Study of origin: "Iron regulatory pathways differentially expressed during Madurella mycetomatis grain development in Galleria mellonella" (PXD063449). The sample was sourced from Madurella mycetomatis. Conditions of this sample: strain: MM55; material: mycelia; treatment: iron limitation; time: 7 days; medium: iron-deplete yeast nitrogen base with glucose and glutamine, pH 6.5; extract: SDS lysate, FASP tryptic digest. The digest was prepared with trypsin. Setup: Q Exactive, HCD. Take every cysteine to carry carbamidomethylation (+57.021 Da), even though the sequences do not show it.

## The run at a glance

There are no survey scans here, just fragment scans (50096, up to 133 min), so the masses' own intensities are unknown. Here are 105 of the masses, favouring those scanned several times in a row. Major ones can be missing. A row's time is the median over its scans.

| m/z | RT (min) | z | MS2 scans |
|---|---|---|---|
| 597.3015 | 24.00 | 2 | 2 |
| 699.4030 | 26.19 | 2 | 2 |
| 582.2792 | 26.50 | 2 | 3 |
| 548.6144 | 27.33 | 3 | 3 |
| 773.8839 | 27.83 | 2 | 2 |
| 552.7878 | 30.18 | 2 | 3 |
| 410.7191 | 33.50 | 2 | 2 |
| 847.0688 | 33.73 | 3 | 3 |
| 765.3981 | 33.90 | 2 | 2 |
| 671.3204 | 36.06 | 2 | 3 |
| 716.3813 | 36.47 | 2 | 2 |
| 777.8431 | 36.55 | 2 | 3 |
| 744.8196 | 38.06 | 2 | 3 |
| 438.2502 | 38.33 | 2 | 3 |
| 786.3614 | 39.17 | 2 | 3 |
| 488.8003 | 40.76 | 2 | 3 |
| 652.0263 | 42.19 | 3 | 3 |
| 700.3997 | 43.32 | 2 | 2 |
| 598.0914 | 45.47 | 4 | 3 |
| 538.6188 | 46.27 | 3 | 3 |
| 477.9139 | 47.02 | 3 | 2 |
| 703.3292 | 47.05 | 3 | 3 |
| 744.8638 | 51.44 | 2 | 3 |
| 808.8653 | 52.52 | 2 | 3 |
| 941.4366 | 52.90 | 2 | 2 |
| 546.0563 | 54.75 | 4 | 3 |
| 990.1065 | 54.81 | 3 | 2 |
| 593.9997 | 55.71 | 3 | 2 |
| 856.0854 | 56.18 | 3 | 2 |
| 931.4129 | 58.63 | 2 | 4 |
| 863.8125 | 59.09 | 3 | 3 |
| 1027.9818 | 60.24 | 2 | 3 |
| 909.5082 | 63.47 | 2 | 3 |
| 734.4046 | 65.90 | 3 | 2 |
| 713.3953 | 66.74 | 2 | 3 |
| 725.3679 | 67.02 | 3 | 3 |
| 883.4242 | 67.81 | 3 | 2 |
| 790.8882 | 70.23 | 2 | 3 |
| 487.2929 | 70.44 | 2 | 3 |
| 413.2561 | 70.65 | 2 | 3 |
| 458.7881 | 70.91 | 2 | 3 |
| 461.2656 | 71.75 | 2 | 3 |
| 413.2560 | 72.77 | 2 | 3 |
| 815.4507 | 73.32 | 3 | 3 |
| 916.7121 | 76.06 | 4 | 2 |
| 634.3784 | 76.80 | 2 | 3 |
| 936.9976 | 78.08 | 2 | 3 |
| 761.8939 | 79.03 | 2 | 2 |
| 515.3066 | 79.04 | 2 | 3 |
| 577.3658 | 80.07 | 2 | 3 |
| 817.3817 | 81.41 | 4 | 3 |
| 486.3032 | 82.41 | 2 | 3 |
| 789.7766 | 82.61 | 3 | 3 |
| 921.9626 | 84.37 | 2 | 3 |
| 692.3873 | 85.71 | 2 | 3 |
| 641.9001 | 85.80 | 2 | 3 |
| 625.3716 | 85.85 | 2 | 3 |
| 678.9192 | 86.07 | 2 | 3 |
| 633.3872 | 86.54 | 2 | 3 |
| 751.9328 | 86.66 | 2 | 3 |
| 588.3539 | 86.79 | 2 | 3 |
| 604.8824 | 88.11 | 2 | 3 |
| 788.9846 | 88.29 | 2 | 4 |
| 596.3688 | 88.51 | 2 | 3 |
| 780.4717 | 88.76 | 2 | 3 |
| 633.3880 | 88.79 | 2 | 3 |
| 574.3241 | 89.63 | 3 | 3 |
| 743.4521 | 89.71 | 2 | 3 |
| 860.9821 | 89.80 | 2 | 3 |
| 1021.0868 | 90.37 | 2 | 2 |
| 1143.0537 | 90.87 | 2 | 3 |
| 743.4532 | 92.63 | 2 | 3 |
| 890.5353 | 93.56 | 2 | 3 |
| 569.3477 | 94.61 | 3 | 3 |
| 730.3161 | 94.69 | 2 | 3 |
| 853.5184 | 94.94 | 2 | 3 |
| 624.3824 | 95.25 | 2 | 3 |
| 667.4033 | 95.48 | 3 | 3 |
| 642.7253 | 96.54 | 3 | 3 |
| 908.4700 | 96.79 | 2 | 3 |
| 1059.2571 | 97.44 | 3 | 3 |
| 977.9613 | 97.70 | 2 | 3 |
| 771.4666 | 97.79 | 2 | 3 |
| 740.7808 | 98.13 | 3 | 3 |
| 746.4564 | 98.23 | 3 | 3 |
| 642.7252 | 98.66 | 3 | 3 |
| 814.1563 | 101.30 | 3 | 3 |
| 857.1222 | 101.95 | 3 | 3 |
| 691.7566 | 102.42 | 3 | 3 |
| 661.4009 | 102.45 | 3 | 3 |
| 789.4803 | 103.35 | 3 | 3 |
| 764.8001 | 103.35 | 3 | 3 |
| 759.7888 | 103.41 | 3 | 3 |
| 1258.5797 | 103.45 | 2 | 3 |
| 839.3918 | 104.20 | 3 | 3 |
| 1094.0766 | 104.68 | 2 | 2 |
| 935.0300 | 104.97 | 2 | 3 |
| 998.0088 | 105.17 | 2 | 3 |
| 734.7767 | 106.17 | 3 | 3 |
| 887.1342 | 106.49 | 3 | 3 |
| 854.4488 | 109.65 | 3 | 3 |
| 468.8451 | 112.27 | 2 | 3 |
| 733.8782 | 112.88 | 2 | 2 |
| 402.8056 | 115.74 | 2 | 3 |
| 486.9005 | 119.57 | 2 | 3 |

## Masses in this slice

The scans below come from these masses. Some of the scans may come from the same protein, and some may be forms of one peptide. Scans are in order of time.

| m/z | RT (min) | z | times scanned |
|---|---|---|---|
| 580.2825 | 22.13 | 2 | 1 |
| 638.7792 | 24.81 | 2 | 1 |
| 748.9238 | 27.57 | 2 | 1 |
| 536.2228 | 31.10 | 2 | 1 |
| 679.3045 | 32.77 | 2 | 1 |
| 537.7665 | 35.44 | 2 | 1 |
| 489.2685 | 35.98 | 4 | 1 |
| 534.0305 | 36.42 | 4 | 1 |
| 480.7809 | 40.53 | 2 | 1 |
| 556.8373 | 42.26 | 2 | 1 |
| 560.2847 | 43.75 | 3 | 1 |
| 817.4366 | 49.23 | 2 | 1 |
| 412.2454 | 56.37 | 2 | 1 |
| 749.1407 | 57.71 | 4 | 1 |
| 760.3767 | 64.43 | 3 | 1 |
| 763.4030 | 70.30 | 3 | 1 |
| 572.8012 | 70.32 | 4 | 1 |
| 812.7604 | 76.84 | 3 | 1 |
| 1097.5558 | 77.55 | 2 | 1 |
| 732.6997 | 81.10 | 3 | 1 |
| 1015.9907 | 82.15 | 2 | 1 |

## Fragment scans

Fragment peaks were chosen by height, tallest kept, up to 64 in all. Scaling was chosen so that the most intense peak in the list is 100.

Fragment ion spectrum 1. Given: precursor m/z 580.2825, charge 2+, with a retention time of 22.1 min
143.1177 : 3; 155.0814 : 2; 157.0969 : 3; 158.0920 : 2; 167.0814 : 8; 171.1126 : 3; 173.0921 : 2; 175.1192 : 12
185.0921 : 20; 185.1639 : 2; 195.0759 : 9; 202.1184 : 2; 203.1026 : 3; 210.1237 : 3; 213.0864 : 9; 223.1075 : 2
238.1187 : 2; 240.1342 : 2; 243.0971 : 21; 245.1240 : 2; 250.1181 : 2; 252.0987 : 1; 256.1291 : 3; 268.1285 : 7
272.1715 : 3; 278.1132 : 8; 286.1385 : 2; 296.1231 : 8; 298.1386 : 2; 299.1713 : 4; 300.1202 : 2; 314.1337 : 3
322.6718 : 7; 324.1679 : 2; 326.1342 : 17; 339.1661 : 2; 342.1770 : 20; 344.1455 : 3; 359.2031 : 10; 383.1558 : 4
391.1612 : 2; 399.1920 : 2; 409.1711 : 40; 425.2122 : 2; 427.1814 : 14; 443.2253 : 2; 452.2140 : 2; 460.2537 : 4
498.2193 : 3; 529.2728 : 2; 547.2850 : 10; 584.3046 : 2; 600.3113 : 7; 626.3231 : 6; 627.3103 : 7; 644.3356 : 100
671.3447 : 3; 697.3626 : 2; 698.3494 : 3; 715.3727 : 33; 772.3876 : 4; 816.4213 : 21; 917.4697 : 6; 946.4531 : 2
Shortlist:
- (ac)-AETTAPSTPSR	secure, 99%
Source protein: MICOS complex subunit MIC10 (MMYC01_208238, A0A175VUY4)
Fragment ions: 155.0814 internal TA-H2O, 157.0969 internal PS-CO, 158.0920 y1-NH3, 167.0814 internal PS-H2O, 173.0921 internal TA, 175.1192 y1, 185.0921 internal PS, 203.1026 internal TT, 238.1187 internal APS-H2O, 243.0971 b2, 245.1240 y2-NH3, 256.1291 internal APS, 268.1285 internal PST-H2O, 286.1385 internal PST, 322.6718 y6²⁺, 326.1342 b3-H2O, 342.1770 y3-NH3, 344.1455 b3, 359.2031 y3, 427.1814 b4-H2O, 443.2253 y4-NH3, 460.2537 y4, 498.2193 b5-H2O, 529.2728 y5-H2O, 547.2850 y5, 626.3231 y6-H2O, 627.3103 y6-NH3, 644.3356 y6, 697.3626 y7-H2O, 698.3494 y7-NH3, 715.3727 y7, 816.4213 y8, 917.4697 y9

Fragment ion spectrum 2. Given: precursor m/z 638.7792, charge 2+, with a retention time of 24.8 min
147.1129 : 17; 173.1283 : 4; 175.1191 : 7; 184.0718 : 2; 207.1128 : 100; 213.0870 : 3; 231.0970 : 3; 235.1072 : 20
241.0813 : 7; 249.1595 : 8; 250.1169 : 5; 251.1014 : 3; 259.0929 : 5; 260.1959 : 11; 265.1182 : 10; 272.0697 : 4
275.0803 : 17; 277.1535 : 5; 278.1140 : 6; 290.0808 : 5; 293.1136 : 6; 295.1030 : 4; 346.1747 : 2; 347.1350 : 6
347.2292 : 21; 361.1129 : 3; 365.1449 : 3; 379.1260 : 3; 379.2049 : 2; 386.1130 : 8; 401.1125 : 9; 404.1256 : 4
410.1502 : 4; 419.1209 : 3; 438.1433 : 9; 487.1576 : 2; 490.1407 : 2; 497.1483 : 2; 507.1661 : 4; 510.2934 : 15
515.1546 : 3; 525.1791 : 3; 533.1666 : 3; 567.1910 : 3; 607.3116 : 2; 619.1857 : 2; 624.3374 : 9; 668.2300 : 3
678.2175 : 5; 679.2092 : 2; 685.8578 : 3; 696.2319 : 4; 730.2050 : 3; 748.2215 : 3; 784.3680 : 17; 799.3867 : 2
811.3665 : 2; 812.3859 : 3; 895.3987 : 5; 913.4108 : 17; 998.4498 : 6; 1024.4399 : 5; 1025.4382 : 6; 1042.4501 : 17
Shortlist:
- AYEECNYSLK	secure, 99%
Source protein: MICOS complex subunit MIC10 (MMYC01_208238, A0A175VUY4)
Fragment ions: 147.1129 y1, 207.1128 a2, 231.0970 internal EE-CO, 235.1072 b2, 241.0813 internal EE-H2O, 250.1169 internal NY-CO, 251.1014 internal YS, 259.0929 internal EE, 260.1959 y2, 265.1182 internal YE-CO, 272.0697 internal EC-H2O, 275.0803 internal CN, 278.1140 internal NY, 290.0808 internal EC, 293.1136 internal YE, 347.1350 internal NYS-H2O, 347.2292 y3, 365.1449 internal NYS, 386.1130 internal ECN-H2O, 401.1125 internal EEC-H2O, 404.1256 internal ECN, 419.1209 internal EEC, 438.1433 internal CNY, 510.2934 y4, 525.1791 internal CNYS, 533.1666 internal EECN, 567.1910 internal ECNY, 607.3116 y5-NH3, 624.3374 y5, 784.3680 y6, 895.3987 y7-H2O, 913.4108 y7, 1024.4399 y8-H2O, 1025.4382 y8-NH3, 1042.4501 y8

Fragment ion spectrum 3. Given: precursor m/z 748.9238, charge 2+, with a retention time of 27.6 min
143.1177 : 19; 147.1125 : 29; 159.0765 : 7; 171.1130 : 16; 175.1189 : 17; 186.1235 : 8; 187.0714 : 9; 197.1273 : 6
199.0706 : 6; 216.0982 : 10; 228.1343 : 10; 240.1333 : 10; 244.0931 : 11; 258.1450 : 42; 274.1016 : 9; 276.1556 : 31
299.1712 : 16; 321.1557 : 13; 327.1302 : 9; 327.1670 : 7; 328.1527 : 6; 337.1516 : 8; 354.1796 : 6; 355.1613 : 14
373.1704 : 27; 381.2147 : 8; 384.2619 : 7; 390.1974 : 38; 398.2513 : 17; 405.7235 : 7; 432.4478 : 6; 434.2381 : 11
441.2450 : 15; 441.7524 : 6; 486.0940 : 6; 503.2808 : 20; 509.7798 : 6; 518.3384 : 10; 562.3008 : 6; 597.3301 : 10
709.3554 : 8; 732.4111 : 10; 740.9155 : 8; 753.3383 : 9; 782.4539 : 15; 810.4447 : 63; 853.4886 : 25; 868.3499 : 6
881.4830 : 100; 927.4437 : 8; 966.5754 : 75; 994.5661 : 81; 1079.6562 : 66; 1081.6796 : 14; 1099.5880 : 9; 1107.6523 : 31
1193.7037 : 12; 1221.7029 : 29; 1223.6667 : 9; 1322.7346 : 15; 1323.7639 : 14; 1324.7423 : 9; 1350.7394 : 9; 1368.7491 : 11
Shortlist:
- AVARPVSEALLNEK	secure, 99%
Source protein: MICOS complex subunit MIC10 (MMYC01_208238, A0A175VUY4)
Fragment ions: 143.1177 a2, 147.1125 y1, 171.1130 b2, 197.1273 internal PV, 216.0982 internal NE-CO, 228.1343 internal LN, 244.0931 internal NE, 258.1450 y2-H2O, 276.1556 y2, 373.1704 y3-NH3, 390.1974 y3, 398.2513 b4, 405.7235 b8²⁺, 441.2450 b9²⁺, 503.2808 y4, 782.4539 a8, 810.4447 b8, 853.4886 a9, 881.4830 b9, 966.5754 a10, 994.5661 b10, 1079.6562 a11, 1099.5880 y10, 1107.6523 b11, 1193.7037 a12, 1221.7029 b12, 1322.7346 a13, 1350.7394 b13

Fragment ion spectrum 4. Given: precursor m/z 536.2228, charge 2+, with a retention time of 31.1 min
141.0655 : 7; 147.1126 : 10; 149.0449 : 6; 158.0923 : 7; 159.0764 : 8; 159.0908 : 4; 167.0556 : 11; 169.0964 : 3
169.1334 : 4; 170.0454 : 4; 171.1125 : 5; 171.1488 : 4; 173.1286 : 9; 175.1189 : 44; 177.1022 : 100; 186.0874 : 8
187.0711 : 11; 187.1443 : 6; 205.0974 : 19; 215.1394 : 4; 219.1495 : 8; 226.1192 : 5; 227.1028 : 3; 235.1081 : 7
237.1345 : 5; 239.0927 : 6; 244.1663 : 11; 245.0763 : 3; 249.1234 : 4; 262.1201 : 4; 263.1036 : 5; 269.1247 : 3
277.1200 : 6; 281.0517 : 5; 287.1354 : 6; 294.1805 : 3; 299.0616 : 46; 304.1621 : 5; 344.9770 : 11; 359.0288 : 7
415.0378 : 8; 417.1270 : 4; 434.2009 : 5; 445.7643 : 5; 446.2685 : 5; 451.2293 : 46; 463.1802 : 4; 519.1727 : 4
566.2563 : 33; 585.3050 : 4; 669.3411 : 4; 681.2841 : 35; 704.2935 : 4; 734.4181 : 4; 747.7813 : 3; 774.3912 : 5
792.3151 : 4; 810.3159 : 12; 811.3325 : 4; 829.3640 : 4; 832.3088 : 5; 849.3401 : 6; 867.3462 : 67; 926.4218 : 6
Shortlist:
- GFGEDDFER	secure, 99%
Source protein: Serine hydroxymethyltransferase (MMYC01_202659, A0A175WE49)
Fragment ions: 158.0923 y1-NH3, 159.0764 internal GE-CO, 175.1189 y1, 177.1022 a2, 187.0711 internal GE, 205.0974 b2, 235.1081 internal DF-CO, 245.0763 internal ED, 249.1234 internal FE-CO, 262.1201 b3, 263.1036 internal DF, 277.1200 internal FE, 287.1354 y2-NH3, 304.1621 y2, 417.1270 internal GEDD, 434.2009 y3-NH3, 451.2293 y3, 566.2563 y4, 681.2841 y5, 792.3151 y6-H2O, 849.3401 y7-H2O, 867.3462 y7

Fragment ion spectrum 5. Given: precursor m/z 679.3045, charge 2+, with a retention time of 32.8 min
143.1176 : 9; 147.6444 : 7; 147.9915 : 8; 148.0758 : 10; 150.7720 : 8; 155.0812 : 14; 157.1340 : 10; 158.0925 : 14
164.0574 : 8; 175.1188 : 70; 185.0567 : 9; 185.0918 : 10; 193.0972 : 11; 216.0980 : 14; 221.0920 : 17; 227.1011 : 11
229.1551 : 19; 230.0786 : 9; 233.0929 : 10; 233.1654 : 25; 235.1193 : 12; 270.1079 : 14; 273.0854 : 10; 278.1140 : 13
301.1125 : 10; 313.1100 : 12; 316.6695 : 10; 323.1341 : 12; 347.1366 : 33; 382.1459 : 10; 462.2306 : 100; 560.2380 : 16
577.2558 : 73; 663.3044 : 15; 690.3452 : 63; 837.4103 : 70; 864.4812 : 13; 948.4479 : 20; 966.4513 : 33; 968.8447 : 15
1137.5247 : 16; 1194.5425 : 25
Shortlist:
- YGGNEFIDASER	secure, 99%
Source protein: Serine hydroxymethyltransferase (MMYC01_202659, A0A175WE49)
Fragment ions: 158.0925 y1-NH3, 175.1188 y1, 193.0972 a2, 221.0920 b2, 278.1140 b3, 301.1125 internal GNE, 462.2306 y4, 577.2558 y5, 690.3452 y6, 837.4103 y7, 948.4479 y8-H2O, 966.4513 y8, 1137.5247 y10, 1194.5425 y11

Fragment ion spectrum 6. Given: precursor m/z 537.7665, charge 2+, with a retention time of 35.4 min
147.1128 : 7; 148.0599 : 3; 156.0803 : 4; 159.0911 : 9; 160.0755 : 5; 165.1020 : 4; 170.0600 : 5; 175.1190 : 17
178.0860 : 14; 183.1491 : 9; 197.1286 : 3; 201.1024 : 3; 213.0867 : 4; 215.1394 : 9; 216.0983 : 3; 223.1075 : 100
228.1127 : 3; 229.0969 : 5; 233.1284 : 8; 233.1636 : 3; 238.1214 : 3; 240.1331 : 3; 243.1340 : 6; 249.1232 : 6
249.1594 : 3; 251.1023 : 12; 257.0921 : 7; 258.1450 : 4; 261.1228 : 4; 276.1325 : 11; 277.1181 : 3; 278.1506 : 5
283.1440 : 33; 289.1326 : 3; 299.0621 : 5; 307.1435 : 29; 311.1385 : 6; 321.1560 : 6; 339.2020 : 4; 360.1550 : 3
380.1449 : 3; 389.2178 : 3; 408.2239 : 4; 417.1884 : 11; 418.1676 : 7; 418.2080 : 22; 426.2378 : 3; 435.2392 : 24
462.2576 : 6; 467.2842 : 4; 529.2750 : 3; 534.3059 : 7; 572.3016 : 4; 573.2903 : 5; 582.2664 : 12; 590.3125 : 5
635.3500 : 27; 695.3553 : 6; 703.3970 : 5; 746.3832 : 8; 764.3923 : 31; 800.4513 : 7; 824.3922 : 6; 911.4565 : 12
Shortlist:
- YFETVPYR	secure, 99%
Source protein: Serine hydroxymethyltransferase (MMYC01_202659, A0A175WE49)
Fragment ions: 175.1190 y1, 283.1440 a2, 311.1385 b2, 321.1560 y2-NH3, 418.2080 y3-NH3, 435.2392 y3, 534.3059 y4, 635.3500 y5, 746.3832 y6-H2O, 764.3923 y6, 911.4565 y7
Likely co-fragmented peptide: SYELFQCK, charge 2, m/z 537.75; its peaks: 147.1128 y1, 251.1023 b2, 307.1435 y2, 380.1449 b3, 582.2664 y4, 695.3553 y5, 824.3922 y6

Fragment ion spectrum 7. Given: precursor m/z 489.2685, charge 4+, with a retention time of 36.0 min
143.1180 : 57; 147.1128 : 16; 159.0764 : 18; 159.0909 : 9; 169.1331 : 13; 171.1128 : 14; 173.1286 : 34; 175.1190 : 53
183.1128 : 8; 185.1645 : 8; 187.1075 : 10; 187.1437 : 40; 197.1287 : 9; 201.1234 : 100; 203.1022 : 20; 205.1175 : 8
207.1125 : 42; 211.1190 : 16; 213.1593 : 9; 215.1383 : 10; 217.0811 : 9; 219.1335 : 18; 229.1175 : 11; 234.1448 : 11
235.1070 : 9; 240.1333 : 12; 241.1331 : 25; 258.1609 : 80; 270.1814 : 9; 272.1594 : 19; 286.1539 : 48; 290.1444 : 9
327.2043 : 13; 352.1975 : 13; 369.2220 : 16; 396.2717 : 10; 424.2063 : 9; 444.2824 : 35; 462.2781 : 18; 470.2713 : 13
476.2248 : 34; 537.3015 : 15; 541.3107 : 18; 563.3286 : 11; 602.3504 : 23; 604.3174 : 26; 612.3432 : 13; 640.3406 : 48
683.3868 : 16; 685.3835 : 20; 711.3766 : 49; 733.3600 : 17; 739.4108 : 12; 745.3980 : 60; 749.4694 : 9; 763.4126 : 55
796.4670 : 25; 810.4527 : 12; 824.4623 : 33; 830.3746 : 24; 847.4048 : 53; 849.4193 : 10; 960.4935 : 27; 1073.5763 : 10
Compared with scan 3, the neutral mass is about 457.21 Da heavier. The peaks in common include that scan's b2 and b8. Shifted by that mass: that scan's y1 to 604.3174 (y4 here), y2 to 733.3600 (y5 here), y3 to 847.4048 (y6 here), y4 to 960.4935 (y7 here).
Shortlist:
- AVARPVSEALLNEKWDR	secure, 99%
Source protein: MICOS complex subunit MIC10 (MMYC01_208238, A0A175VUY4)
Fragment ions: 143.1180 a2, 159.0909 W immonium, 171.1128 b2, 175.1190 y1, 290.1444 y2, 424.2063 y6²⁺, 476.2248 y3, 602.3504 b12-H2O²⁺, 604.3174 y4, 733.3600 y5, 810.4527 b8, 830.3746 y6-NH3, 847.4048 y6, 960.4935 y7, 1073.5763 y8

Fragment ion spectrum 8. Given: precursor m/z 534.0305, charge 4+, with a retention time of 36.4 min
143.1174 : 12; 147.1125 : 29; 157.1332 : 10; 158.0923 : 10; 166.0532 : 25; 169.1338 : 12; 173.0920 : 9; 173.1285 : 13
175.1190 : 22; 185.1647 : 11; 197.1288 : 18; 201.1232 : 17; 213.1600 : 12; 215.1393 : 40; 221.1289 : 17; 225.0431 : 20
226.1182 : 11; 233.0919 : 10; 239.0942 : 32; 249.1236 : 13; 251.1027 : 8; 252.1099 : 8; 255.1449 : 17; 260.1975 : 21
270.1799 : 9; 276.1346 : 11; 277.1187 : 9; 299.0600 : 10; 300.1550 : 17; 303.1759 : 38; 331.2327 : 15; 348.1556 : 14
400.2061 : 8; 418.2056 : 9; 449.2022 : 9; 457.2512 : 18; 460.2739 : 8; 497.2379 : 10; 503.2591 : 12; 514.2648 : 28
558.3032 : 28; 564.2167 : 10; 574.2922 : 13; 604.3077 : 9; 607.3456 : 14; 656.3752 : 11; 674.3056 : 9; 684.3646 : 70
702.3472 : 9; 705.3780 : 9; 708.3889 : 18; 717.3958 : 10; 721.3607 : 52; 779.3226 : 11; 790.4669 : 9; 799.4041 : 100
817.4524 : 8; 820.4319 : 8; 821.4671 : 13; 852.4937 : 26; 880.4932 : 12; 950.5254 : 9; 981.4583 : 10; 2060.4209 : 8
Shortlist:
- GGTDNHLVLADLKPQGVDGAR	probable, 90%
Source protein: Serine hydroxymethyltransferase (MMYC01_202659, A0A175WE49)
Fragment ions: 158.0923 y1-NH3, 175.1190 y1, 300.1550 internal LAD, 303.1759 y3, 348.1556 b7²⁺, 400.2061 y8²⁺, 418.2056 y4, 497.2379 internal PQGVD, 564.2167 b6-H2O, 574.2922 y6, 702.3472 y7, 799.4041 y8

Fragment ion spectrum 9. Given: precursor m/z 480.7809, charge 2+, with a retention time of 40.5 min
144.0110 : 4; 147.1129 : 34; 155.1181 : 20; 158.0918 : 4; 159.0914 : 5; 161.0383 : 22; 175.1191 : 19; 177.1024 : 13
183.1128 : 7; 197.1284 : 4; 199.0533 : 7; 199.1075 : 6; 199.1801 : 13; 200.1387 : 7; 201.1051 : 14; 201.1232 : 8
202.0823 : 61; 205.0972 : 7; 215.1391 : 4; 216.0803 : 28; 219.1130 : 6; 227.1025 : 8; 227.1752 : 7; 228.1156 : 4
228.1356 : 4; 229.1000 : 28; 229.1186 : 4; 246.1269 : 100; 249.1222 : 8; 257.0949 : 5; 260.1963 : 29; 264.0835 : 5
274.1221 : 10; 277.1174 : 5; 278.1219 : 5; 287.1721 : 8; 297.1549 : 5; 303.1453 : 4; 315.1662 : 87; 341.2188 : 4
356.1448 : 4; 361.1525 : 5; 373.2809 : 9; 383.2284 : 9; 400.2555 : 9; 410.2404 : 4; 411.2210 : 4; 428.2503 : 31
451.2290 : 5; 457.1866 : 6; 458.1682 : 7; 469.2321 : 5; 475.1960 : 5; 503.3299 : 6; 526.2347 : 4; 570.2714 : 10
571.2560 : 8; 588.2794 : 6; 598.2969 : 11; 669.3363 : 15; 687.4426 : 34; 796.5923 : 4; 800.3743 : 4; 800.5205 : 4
Shortlist:
- CLSNLIIK	secure, 99%
Source protein: MICOS complex subunit MIC10 (MMYC01_208238, A0A175VUY4)
Fragment ions: 147.1129 y1, 246.1269 a2, 260.1963 y2, 274.1221 b2, 297.1549 internal LSN-H2O, 315.1662 internal LSN, 341.2188 internal NLI, 361.1525 b3, 373.2809 y3, 428.2503 internal LSNL, 457.1866 b4-H2O, 458.1682 b4-NH3, 475.1960 b4, 570.2714 b5-H2O, 571.2560 b5-NH3, 588.2794 b5, 687.4426 y6, 800.5205 y7

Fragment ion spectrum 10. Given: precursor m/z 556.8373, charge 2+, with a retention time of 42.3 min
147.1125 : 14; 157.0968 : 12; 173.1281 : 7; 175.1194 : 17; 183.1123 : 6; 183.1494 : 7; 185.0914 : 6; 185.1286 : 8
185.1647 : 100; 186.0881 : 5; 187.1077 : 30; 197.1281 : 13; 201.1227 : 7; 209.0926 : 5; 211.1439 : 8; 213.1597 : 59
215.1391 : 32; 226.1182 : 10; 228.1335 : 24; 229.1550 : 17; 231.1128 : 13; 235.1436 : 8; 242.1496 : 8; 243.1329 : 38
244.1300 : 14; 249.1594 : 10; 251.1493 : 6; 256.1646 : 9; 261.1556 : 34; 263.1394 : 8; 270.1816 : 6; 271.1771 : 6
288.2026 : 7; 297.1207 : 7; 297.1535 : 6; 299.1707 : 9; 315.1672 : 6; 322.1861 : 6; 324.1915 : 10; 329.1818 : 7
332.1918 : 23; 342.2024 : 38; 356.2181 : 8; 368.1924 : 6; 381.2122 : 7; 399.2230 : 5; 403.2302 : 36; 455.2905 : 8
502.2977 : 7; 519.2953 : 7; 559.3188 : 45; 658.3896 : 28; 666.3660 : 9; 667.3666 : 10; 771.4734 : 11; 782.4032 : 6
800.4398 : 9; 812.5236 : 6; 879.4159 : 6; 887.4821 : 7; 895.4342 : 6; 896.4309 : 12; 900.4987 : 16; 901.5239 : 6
Shortlist:
- VLELVGVAANK	secure, 99%
Source protein: Serine hydroxymethyltransferase (MMYC01_202659, A0A175WE49)
Fragment ions: 147.1125 y1, 157.0968 internal VG, 185.1647 a2, 186.0881 internal AN, 213.1597 b2, 215.1391 internal LE-CO, 228.1335 internal GVA, 242.1496 internal VAA, 243.1329 internal LE, 244.1300 y2-NH3, 256.1646 internal VGV, 261.1556 y2, 270.1816 internal LVG, 299.1707 internal GVAA, 315.1672 y3-NH3, 324.1915 b3-H2O, 332.1918 y3, 342.2024 b3, 356.2181 internal LEL, 399.2230 internal ELVG, 403.2302 y4, 455.2905 b4, 502.2977 y5, 559.3188 y6, 658.3896 y7, 771.4734 y8

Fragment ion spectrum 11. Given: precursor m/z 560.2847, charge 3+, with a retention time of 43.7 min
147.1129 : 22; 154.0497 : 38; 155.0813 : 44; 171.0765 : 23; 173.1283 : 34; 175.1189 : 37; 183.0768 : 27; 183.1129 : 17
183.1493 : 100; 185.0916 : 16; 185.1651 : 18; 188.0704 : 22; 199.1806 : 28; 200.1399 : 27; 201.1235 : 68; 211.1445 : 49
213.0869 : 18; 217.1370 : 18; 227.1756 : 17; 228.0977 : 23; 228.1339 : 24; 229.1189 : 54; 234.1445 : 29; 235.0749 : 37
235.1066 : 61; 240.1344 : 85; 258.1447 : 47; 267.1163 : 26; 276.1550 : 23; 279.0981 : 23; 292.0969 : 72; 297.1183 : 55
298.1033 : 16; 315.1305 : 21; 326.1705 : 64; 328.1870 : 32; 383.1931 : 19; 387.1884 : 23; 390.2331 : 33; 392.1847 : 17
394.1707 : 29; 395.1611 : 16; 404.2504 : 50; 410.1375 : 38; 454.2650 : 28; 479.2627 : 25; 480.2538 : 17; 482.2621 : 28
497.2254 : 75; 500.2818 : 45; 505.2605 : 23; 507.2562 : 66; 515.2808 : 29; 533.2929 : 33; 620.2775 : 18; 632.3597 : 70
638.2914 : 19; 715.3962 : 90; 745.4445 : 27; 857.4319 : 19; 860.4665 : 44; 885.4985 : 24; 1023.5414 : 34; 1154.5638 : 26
Shortlist:
- QADPIMYDIVEKEK	secure, 99%
Source protein: Serine hydroxymethyltransferase (MMYC01_202659, A0A175WE49)
Fragment ions: 147.1129 y1, 183.0768 b2-NH3, 258.1447 y2-H2O, 276.1550 y2, 297.1183 b3-H2O, 298.1033 b3-NH3, 315.1305 b3, 326.1705 internal DPI, 328.1870 internal DIV, 387.1884 internal EKE, 394.1707 b4-H2O, 395.1611 b4-NH3, 404.2504 y3, 410.1375 internal MYD, 507.2562 b5-H2O, 515.2808 y4-H2O, 533.2929 y4, 620.2775 internal PIMYD, 632.3597 y5, 638.2914 b6-H2O, 745.4445 y6, 860.4665 y7, 1023.5414 y8, 1154.5638 y9

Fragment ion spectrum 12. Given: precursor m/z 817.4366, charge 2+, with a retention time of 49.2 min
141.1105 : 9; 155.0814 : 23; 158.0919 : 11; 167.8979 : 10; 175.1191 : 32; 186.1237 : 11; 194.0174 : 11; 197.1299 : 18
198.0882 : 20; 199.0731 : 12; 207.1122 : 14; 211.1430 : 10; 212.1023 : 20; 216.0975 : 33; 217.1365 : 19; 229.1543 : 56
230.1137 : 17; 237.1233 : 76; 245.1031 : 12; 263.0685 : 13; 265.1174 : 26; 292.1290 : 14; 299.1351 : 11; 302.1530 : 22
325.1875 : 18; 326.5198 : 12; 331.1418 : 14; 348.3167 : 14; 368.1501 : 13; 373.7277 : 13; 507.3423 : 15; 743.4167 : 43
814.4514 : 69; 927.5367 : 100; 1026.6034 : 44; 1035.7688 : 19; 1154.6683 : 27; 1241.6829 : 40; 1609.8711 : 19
Shortlist:
- TYQSQVLANAQALAR	secure, 99%
Source protein: Serine hydroxymethyltransferase (MMYC01_202659, A0A175WE49)
Fragment ions: 158.0919 y1-NH3, 175.1191 y1, 198.0882 internal QS-H2O, 216.0975 internal QS, 237.1233 a2, 265.1174 b2, 292.1290 internal YQ, 743.4167 y7, 814.4514 y8, 927.5367 y9, 1026.6034 y10, 1154.6683 y11, 1241.6829 y12

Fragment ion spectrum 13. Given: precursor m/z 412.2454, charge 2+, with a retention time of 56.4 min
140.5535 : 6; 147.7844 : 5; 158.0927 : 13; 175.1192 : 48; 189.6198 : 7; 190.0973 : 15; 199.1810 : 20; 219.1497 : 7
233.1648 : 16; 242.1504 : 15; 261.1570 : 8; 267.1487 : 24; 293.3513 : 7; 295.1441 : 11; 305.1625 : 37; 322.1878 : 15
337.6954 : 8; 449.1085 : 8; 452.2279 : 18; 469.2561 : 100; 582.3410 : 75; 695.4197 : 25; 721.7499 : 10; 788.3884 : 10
Shortlist:
- GALIFFR	secure, 99%
Source protein: Serine hydroxymethyltransferase (MMYC01_202659, A0A175WE49)
Fragment ions: 158.0927 y1-NH3, 175.1192 y1, 242.1504 b3, 267.1487 internal FF-CO, 295.1441 internal FF, 305.1625 y2-NH3, 322.1878 y2, 452.2279 y3-NH3, 469.2561 y3, 582.3410 y4, 695.4197 y5

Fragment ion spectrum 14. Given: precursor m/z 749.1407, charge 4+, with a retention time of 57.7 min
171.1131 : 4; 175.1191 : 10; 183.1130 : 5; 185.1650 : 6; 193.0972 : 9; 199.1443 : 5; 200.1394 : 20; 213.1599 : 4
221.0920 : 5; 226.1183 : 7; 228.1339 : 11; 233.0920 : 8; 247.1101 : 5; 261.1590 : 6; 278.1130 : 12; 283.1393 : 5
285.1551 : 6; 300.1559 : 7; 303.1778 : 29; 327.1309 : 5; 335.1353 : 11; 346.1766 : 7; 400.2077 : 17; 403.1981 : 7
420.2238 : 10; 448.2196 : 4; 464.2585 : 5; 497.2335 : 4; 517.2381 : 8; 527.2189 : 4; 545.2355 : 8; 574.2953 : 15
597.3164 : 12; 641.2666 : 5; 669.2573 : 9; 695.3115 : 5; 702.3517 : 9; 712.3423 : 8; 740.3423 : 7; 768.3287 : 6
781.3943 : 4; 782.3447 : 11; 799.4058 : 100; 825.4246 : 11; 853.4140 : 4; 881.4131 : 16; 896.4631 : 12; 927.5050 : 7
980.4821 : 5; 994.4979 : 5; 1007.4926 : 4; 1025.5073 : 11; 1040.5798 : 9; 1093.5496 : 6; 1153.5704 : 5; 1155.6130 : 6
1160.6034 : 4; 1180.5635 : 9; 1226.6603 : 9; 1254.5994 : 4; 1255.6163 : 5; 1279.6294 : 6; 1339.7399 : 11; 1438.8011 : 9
Against scan 8, this peptide measures about 860.44 Da heavier. The peaks in common include scan 8's y1, y3, y6, y7, y8 and y8²⁺.
Shortlist:
- GGLGYNIVSGGTDNHLVLADLKPQGVDGAR	probable, 90%
Source protein: Serine hydroxymethyltransferase (MMYC01_202659, A0A175WE49)
Fragment ions: 171.1131 internal GL, 175.1191 y1, 185.1650 internal IV-CO, 193.0972 internal GY-CO, 200.1394 a3, 213.1599 internal IV, 221.0920 internal GY, 226.1183 internal PQ, 228.1339 b3, 278.1130 internal YN, 283.1393 internal PQG, 285.1551 b4, 300.1559 internal LAD, 303.1778 y3, 335.1353 internal GYN, 400.2077 y8²⁺, 420.2238 a5, 448.2196 b5, 464.2585 y9²⁺, 497.2335 internal PQGVD, 545.2355 b6-NH3, 574.2953 y6, 702.3517 y7, 781.3943 y8-H2O, 799.4058 y8, 927.5050 y9, 1025.5073 b21-NH3²⁺, 1040.5798 y10, 1155.6130 y11, 1226.6603 y12, 1339.7399 y13, 1438.8011 y14
Likely co-fragmented peptide: QDTQEALDFFQR, charge 2, m/z 749.35; its peaks: 597.3164 y4, 712.3423 y5, 825.4246 y6, 896.4631 y7, 1153.5704 y9

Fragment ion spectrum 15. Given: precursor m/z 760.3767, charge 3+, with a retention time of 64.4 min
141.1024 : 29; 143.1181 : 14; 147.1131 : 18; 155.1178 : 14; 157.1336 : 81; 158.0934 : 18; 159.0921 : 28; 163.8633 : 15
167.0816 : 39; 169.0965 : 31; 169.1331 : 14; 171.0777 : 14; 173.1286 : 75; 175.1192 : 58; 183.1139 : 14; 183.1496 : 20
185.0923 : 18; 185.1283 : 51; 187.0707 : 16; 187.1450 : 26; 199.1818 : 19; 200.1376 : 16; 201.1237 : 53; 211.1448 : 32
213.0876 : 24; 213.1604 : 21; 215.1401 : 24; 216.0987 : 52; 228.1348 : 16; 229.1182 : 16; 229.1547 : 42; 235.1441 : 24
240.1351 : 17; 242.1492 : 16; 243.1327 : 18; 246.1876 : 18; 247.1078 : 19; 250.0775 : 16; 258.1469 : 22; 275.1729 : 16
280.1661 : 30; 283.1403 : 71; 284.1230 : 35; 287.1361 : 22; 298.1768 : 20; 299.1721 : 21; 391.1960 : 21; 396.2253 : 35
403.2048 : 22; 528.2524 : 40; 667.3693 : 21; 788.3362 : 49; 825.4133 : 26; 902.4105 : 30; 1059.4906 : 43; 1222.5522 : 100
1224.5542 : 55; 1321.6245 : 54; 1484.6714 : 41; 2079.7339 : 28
Shortlist:
- ALSGAPANLYVYSALMETHDR	probable, 90%
Source protein: Serine hydroxymethyltransferase (MMYC01_202659, A0A175WE49)
Fragment ions: 157.1336 a2, 158.0934 y1-NH3, 175.1192 y1, 185.1283 b2, 216.0987 internal SGA, 240.1351 internal APA, 258.1469 internal LSG, 283.1403 internal PAN, 299.1721 internal ANL, 391.1960 internal NLY, 396.2253 internal PANL, 528.2524 y4, 788.3362 y6, 1059.4906 y9, 1222.5522 y10, 1321.6245 y11, 1484.6714 y12

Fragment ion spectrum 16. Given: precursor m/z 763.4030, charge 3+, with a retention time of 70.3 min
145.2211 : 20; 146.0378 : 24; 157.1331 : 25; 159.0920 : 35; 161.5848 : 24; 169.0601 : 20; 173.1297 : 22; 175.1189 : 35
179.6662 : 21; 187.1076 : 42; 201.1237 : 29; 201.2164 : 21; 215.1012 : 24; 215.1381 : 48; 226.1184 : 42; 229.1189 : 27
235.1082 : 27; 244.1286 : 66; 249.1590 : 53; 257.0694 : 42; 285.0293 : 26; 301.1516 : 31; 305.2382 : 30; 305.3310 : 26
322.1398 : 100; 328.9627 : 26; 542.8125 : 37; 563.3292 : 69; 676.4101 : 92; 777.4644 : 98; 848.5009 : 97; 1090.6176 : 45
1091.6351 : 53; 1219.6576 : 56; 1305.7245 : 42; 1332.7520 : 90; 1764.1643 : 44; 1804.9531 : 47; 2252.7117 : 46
Shortlist:
- TGYIDYDKLEELATLYRPK	probable, 90%
Source protein: Serine hydroxymethyltransferase (MMYC01_202659, A0A175WE49)
Fragment ions: 322.1398 b3, 563.3292 y4, 676.4101 y5, 777.4644 y6, 848.5009 y7, 1090.6176 y9, 1219.6576 y10, 1332.7520 y11

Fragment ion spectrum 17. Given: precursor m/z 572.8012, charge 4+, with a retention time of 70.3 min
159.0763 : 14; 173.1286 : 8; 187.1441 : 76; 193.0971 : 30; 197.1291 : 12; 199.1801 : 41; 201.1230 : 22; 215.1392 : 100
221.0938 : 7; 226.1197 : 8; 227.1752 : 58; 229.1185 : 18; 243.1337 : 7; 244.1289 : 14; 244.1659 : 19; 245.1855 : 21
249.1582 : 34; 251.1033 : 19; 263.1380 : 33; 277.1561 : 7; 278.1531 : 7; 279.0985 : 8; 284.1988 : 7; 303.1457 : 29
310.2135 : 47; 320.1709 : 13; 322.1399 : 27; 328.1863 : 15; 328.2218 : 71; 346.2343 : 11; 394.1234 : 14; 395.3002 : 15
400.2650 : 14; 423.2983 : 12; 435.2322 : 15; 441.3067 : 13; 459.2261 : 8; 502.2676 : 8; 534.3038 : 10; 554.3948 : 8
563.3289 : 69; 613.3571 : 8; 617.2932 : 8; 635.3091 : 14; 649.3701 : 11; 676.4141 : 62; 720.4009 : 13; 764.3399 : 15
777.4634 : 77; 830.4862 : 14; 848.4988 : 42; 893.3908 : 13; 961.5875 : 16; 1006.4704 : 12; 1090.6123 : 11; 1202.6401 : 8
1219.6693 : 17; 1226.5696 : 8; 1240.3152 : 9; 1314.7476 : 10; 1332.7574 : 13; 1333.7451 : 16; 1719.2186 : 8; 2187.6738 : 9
Same neutral mass as scan 16, in a different charge state and at about the same time. Recurring here: that scan's b3, y4, y5, y6, y7, y10 and y11.
Shortlist:
- TGYIDYDKLEELATLYRPK	secure, 99%
Source protein: Serine hydroxymethyltransferase (MMYC01_202659, A0A175WE49)
Fragment ions: 159.0763 b2, 244.1659 y2, 322.1399 b3, 394.1234 internal DYD, 400.2650 y3, 534.3038 internal TLYR, 563.3289 y4, 676.4141 y5, 777.4634 y6, 830.4862 y7-H2O, 848.4988 y7, 961.5875 y8, 1202.6401 y10-NH3, 1219.6693 y10, 1314.7476 y11-H2O, 1332.7574 y11

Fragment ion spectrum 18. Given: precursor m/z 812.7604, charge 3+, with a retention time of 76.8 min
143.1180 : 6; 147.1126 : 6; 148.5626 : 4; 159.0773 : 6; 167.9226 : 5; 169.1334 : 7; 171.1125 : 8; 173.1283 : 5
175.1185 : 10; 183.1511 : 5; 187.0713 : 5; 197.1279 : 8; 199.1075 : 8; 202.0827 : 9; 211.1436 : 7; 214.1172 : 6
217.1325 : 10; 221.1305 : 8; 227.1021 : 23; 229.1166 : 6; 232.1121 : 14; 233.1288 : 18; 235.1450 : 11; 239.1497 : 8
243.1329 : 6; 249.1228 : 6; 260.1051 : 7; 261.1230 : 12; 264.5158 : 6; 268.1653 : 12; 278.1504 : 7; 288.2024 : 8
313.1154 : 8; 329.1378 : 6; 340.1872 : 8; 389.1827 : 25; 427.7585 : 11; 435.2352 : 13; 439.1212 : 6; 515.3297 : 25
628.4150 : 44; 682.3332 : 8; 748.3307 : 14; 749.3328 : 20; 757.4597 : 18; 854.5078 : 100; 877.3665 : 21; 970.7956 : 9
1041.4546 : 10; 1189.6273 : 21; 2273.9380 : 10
Shortlist:
- LKTFLEYLGN(deam)GETDPEIVQLR	probable, 90%
Source protein: Serine hydroxymethyltransferase (MMYC01_202659, A0A175WE49)
Fragment ions: 175.1185 y1, 288.2024 y2, 340.1872 internal PEI, 427.7585 y7²⁺, 515.3297 y4, 628.4150 y5, 757.4597 y6, 854.5078 y7

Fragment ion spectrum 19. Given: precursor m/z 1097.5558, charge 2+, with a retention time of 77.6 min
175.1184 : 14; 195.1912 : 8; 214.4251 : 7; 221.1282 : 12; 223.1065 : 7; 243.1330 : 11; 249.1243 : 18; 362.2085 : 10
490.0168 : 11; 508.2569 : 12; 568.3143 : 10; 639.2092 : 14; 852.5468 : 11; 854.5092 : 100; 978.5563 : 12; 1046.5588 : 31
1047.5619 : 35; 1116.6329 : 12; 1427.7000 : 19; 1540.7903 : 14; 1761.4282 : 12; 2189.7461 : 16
Shortlist:
- TFLEYLGNGETDPEIVQLR	probable, 90%
Source protein: Serine hydroxymethyltransferase (MMYC01_202659, A0A175WE49)
Fragment ions: 175.1184 y1, 221.1282 a2, 243.1330 internal LE, 249.1243 b2, 362.2085 b3, 854.5092 y7, 1427.7000 y13, 1540.7903 y14

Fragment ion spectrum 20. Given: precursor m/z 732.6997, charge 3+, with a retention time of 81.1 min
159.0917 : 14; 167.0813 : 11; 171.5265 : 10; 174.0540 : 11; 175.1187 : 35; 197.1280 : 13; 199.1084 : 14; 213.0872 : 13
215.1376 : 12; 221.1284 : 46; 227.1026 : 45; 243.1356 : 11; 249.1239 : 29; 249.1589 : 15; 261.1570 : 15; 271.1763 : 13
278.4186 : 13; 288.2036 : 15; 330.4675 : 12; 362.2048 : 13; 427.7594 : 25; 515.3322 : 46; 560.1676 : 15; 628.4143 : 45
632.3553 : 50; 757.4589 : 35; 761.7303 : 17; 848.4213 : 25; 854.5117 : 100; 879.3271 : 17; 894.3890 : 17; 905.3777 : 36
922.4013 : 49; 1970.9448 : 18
Shortlist:
- TFLEYLGN(deam)GETDPEIVQLR picked at isotope +1	probable, 90%
Source protein: Serine hydroxymethyltransferase (MMYC01_202659, A0A175WE49)
Fragment ions: 175.1187 y1, 199.1084 internal PE-CO, 213.0872 internal DP, 215.1376 internal LE-CO, 221.1284 a2, 227.1026 internal PE, 243.1356 internal LE, 249.1239 b2, 271.1763 y2-NH3, 288.2036 y2, 362.2048 b3, 427.7594 y7²⁺, 515.3322 y4, 628.4143 y5, 757.4589 y6, 854.5117 y7

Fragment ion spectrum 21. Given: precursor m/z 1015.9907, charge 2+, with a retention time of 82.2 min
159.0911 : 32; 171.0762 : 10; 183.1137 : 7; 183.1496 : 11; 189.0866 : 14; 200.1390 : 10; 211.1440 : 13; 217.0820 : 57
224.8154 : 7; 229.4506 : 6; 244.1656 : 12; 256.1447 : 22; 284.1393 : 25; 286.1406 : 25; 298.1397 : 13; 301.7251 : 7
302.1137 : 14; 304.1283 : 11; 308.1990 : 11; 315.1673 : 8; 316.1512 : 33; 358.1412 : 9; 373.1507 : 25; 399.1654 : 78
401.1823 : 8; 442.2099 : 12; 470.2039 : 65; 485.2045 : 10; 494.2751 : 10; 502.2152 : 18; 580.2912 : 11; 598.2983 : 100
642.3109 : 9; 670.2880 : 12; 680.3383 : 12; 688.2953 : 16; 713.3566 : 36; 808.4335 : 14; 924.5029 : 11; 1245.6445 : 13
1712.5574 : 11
Shortlist:
- SEVADWVGTYPLPWDAKP	favoured, 75%
Source protein: Serine hydroxymethyltransferase (MMYC01_202659, A0A175WE49), if the peptide is right
Fragment ions: 159.0911 W immonium, 183.1496 internal PL-CO, 189.0866 a2, 200.1390 internal AK, 211.1440 internal PL, 217.0820 b2, 244.1656 y2, 256.1447 internal PW-CO, 284.1393 internal PW, 286.1406 internal VAD, 298.1397 b3-H2O, 302.1137 internal DW, 308.1990 internal PLP, 315.1673 internal DAK, 316.1512 b3, 373.1507 internal ADW, 399.1654 internal PWD, 401.1823 internal DWV, 470.2039 internal PWDA, 494.2751 internal PLPW, 502.2152 b5, 598.2983 y5-H2O, 670.2880 b6-H2O, 680.3383 internal PLPWDA, 688.2953 b6, 713.3566 y6, 808.4335 y7-H2O

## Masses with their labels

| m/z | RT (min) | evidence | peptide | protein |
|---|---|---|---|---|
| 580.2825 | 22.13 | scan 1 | (ac)-AETTAPSTPSR | MICOS complex subunit MIC10 (A0A175VUY4) |
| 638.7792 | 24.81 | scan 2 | AYEECNYSLK | MICOS complex subunit MIC10 (A0A175VUY4) |
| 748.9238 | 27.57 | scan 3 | AVARPVSEALLNEK | MICOS complex subunit MIC10 (A0A175VUY4) |
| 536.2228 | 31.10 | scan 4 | GFGEDDFER | Serine hydroxymethyltransferase (A0A175WE49) |
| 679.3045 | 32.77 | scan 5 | YGGNEFIDASER | Serine hydroxymethyltransferase (A0A175WE49) |
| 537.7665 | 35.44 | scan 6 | YFETVPYR | Serine hydroxymethyltransferase (A0A175WE49) |
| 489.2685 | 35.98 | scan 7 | AVARPVSEALLNEKWDR | MICOS complex subunit MIC10 (A0A175VUY4) |
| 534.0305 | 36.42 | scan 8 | GGTDNHLVLADLKPQGVDGAR | Serine hydroxymethyltransferase (A0A175WE49) |
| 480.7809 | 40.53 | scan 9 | CLSNLIIK | MICOS complex subunit MIC10 (A0A175VUY4) |
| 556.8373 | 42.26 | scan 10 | VLELVGVAANK | Serine hydroxymethyltransferase (A0A175WE49) |
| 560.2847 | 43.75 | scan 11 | QADPIMYDIVEKEK | Serine hydroxymethyltransferase (A0A175WE49) |
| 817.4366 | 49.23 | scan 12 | TYQSQVLANAQALAR | Serine hydroxymethyltransferase (A0A175WE49) |
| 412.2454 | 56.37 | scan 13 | GALIFFR | Serine hydroxymethyltransferase (A0A175WE49) |
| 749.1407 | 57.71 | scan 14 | GGLGYNIVSGGTDNHLVLADLKPQGVDGAR | Serine hydroxymethyltransferase (A0A175WE49) |
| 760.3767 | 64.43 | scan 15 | ALSGAPANLYVYSALMETHDR | Serine hydroxymethyltransferase (A0A175WE49) |
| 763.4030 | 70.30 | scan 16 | TGYIDYDKLEELATLYRPK | Serine hydroxymethyltransferase (A0A175WE49) |
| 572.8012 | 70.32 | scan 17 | TGYIDYDKLEELATLYRPK | Serine hydroxymethyltransferase (A0A175WE49) |
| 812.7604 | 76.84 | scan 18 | LKTFLEYLGN(deam)GETDPEIVQLR | Serine hydroxymethyltransferase (A0A175WE49) |
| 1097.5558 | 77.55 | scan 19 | TFLEYLGNGETDPEIVQLR | Serine hydroxymethyltransferase (A0A175WE49) |
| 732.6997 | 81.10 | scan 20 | TFLEYLGN(deam)GETDPEIVQLR picked at isotope +1 | Serine hydroxymethyltransferase (A0A175WE49) |
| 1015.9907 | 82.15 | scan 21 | SEVADWVGTYPLPWDAKP (uncertain) | Serine hydroxymethyltransferase (A0A175WE49), if the peptide is right |

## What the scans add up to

- Scans 1, 2, 3, 7 and 9: 5 peptides of MICOS complex subunit MIC10 (MMYC01_208238, A0A175VUY4). These scans cover residues 2-37 and 71-80 of its 91 residues.
- Scans 4, 5, 6, 8, 10, 11, 12, 13, 14, 15, 16, 17, 18, 19 and 20: 13 peptides of Serine hydroxymethyltransferase (MMYC01_202659, A0A175WE49). These scans cover residues 72-85, 127-138, 161-181, 210-217, 222-240, 308-314, 370-384, 393-422, 426-436, 462-470 and 505-525 of its 543 residues. Scan 21 may belong here too.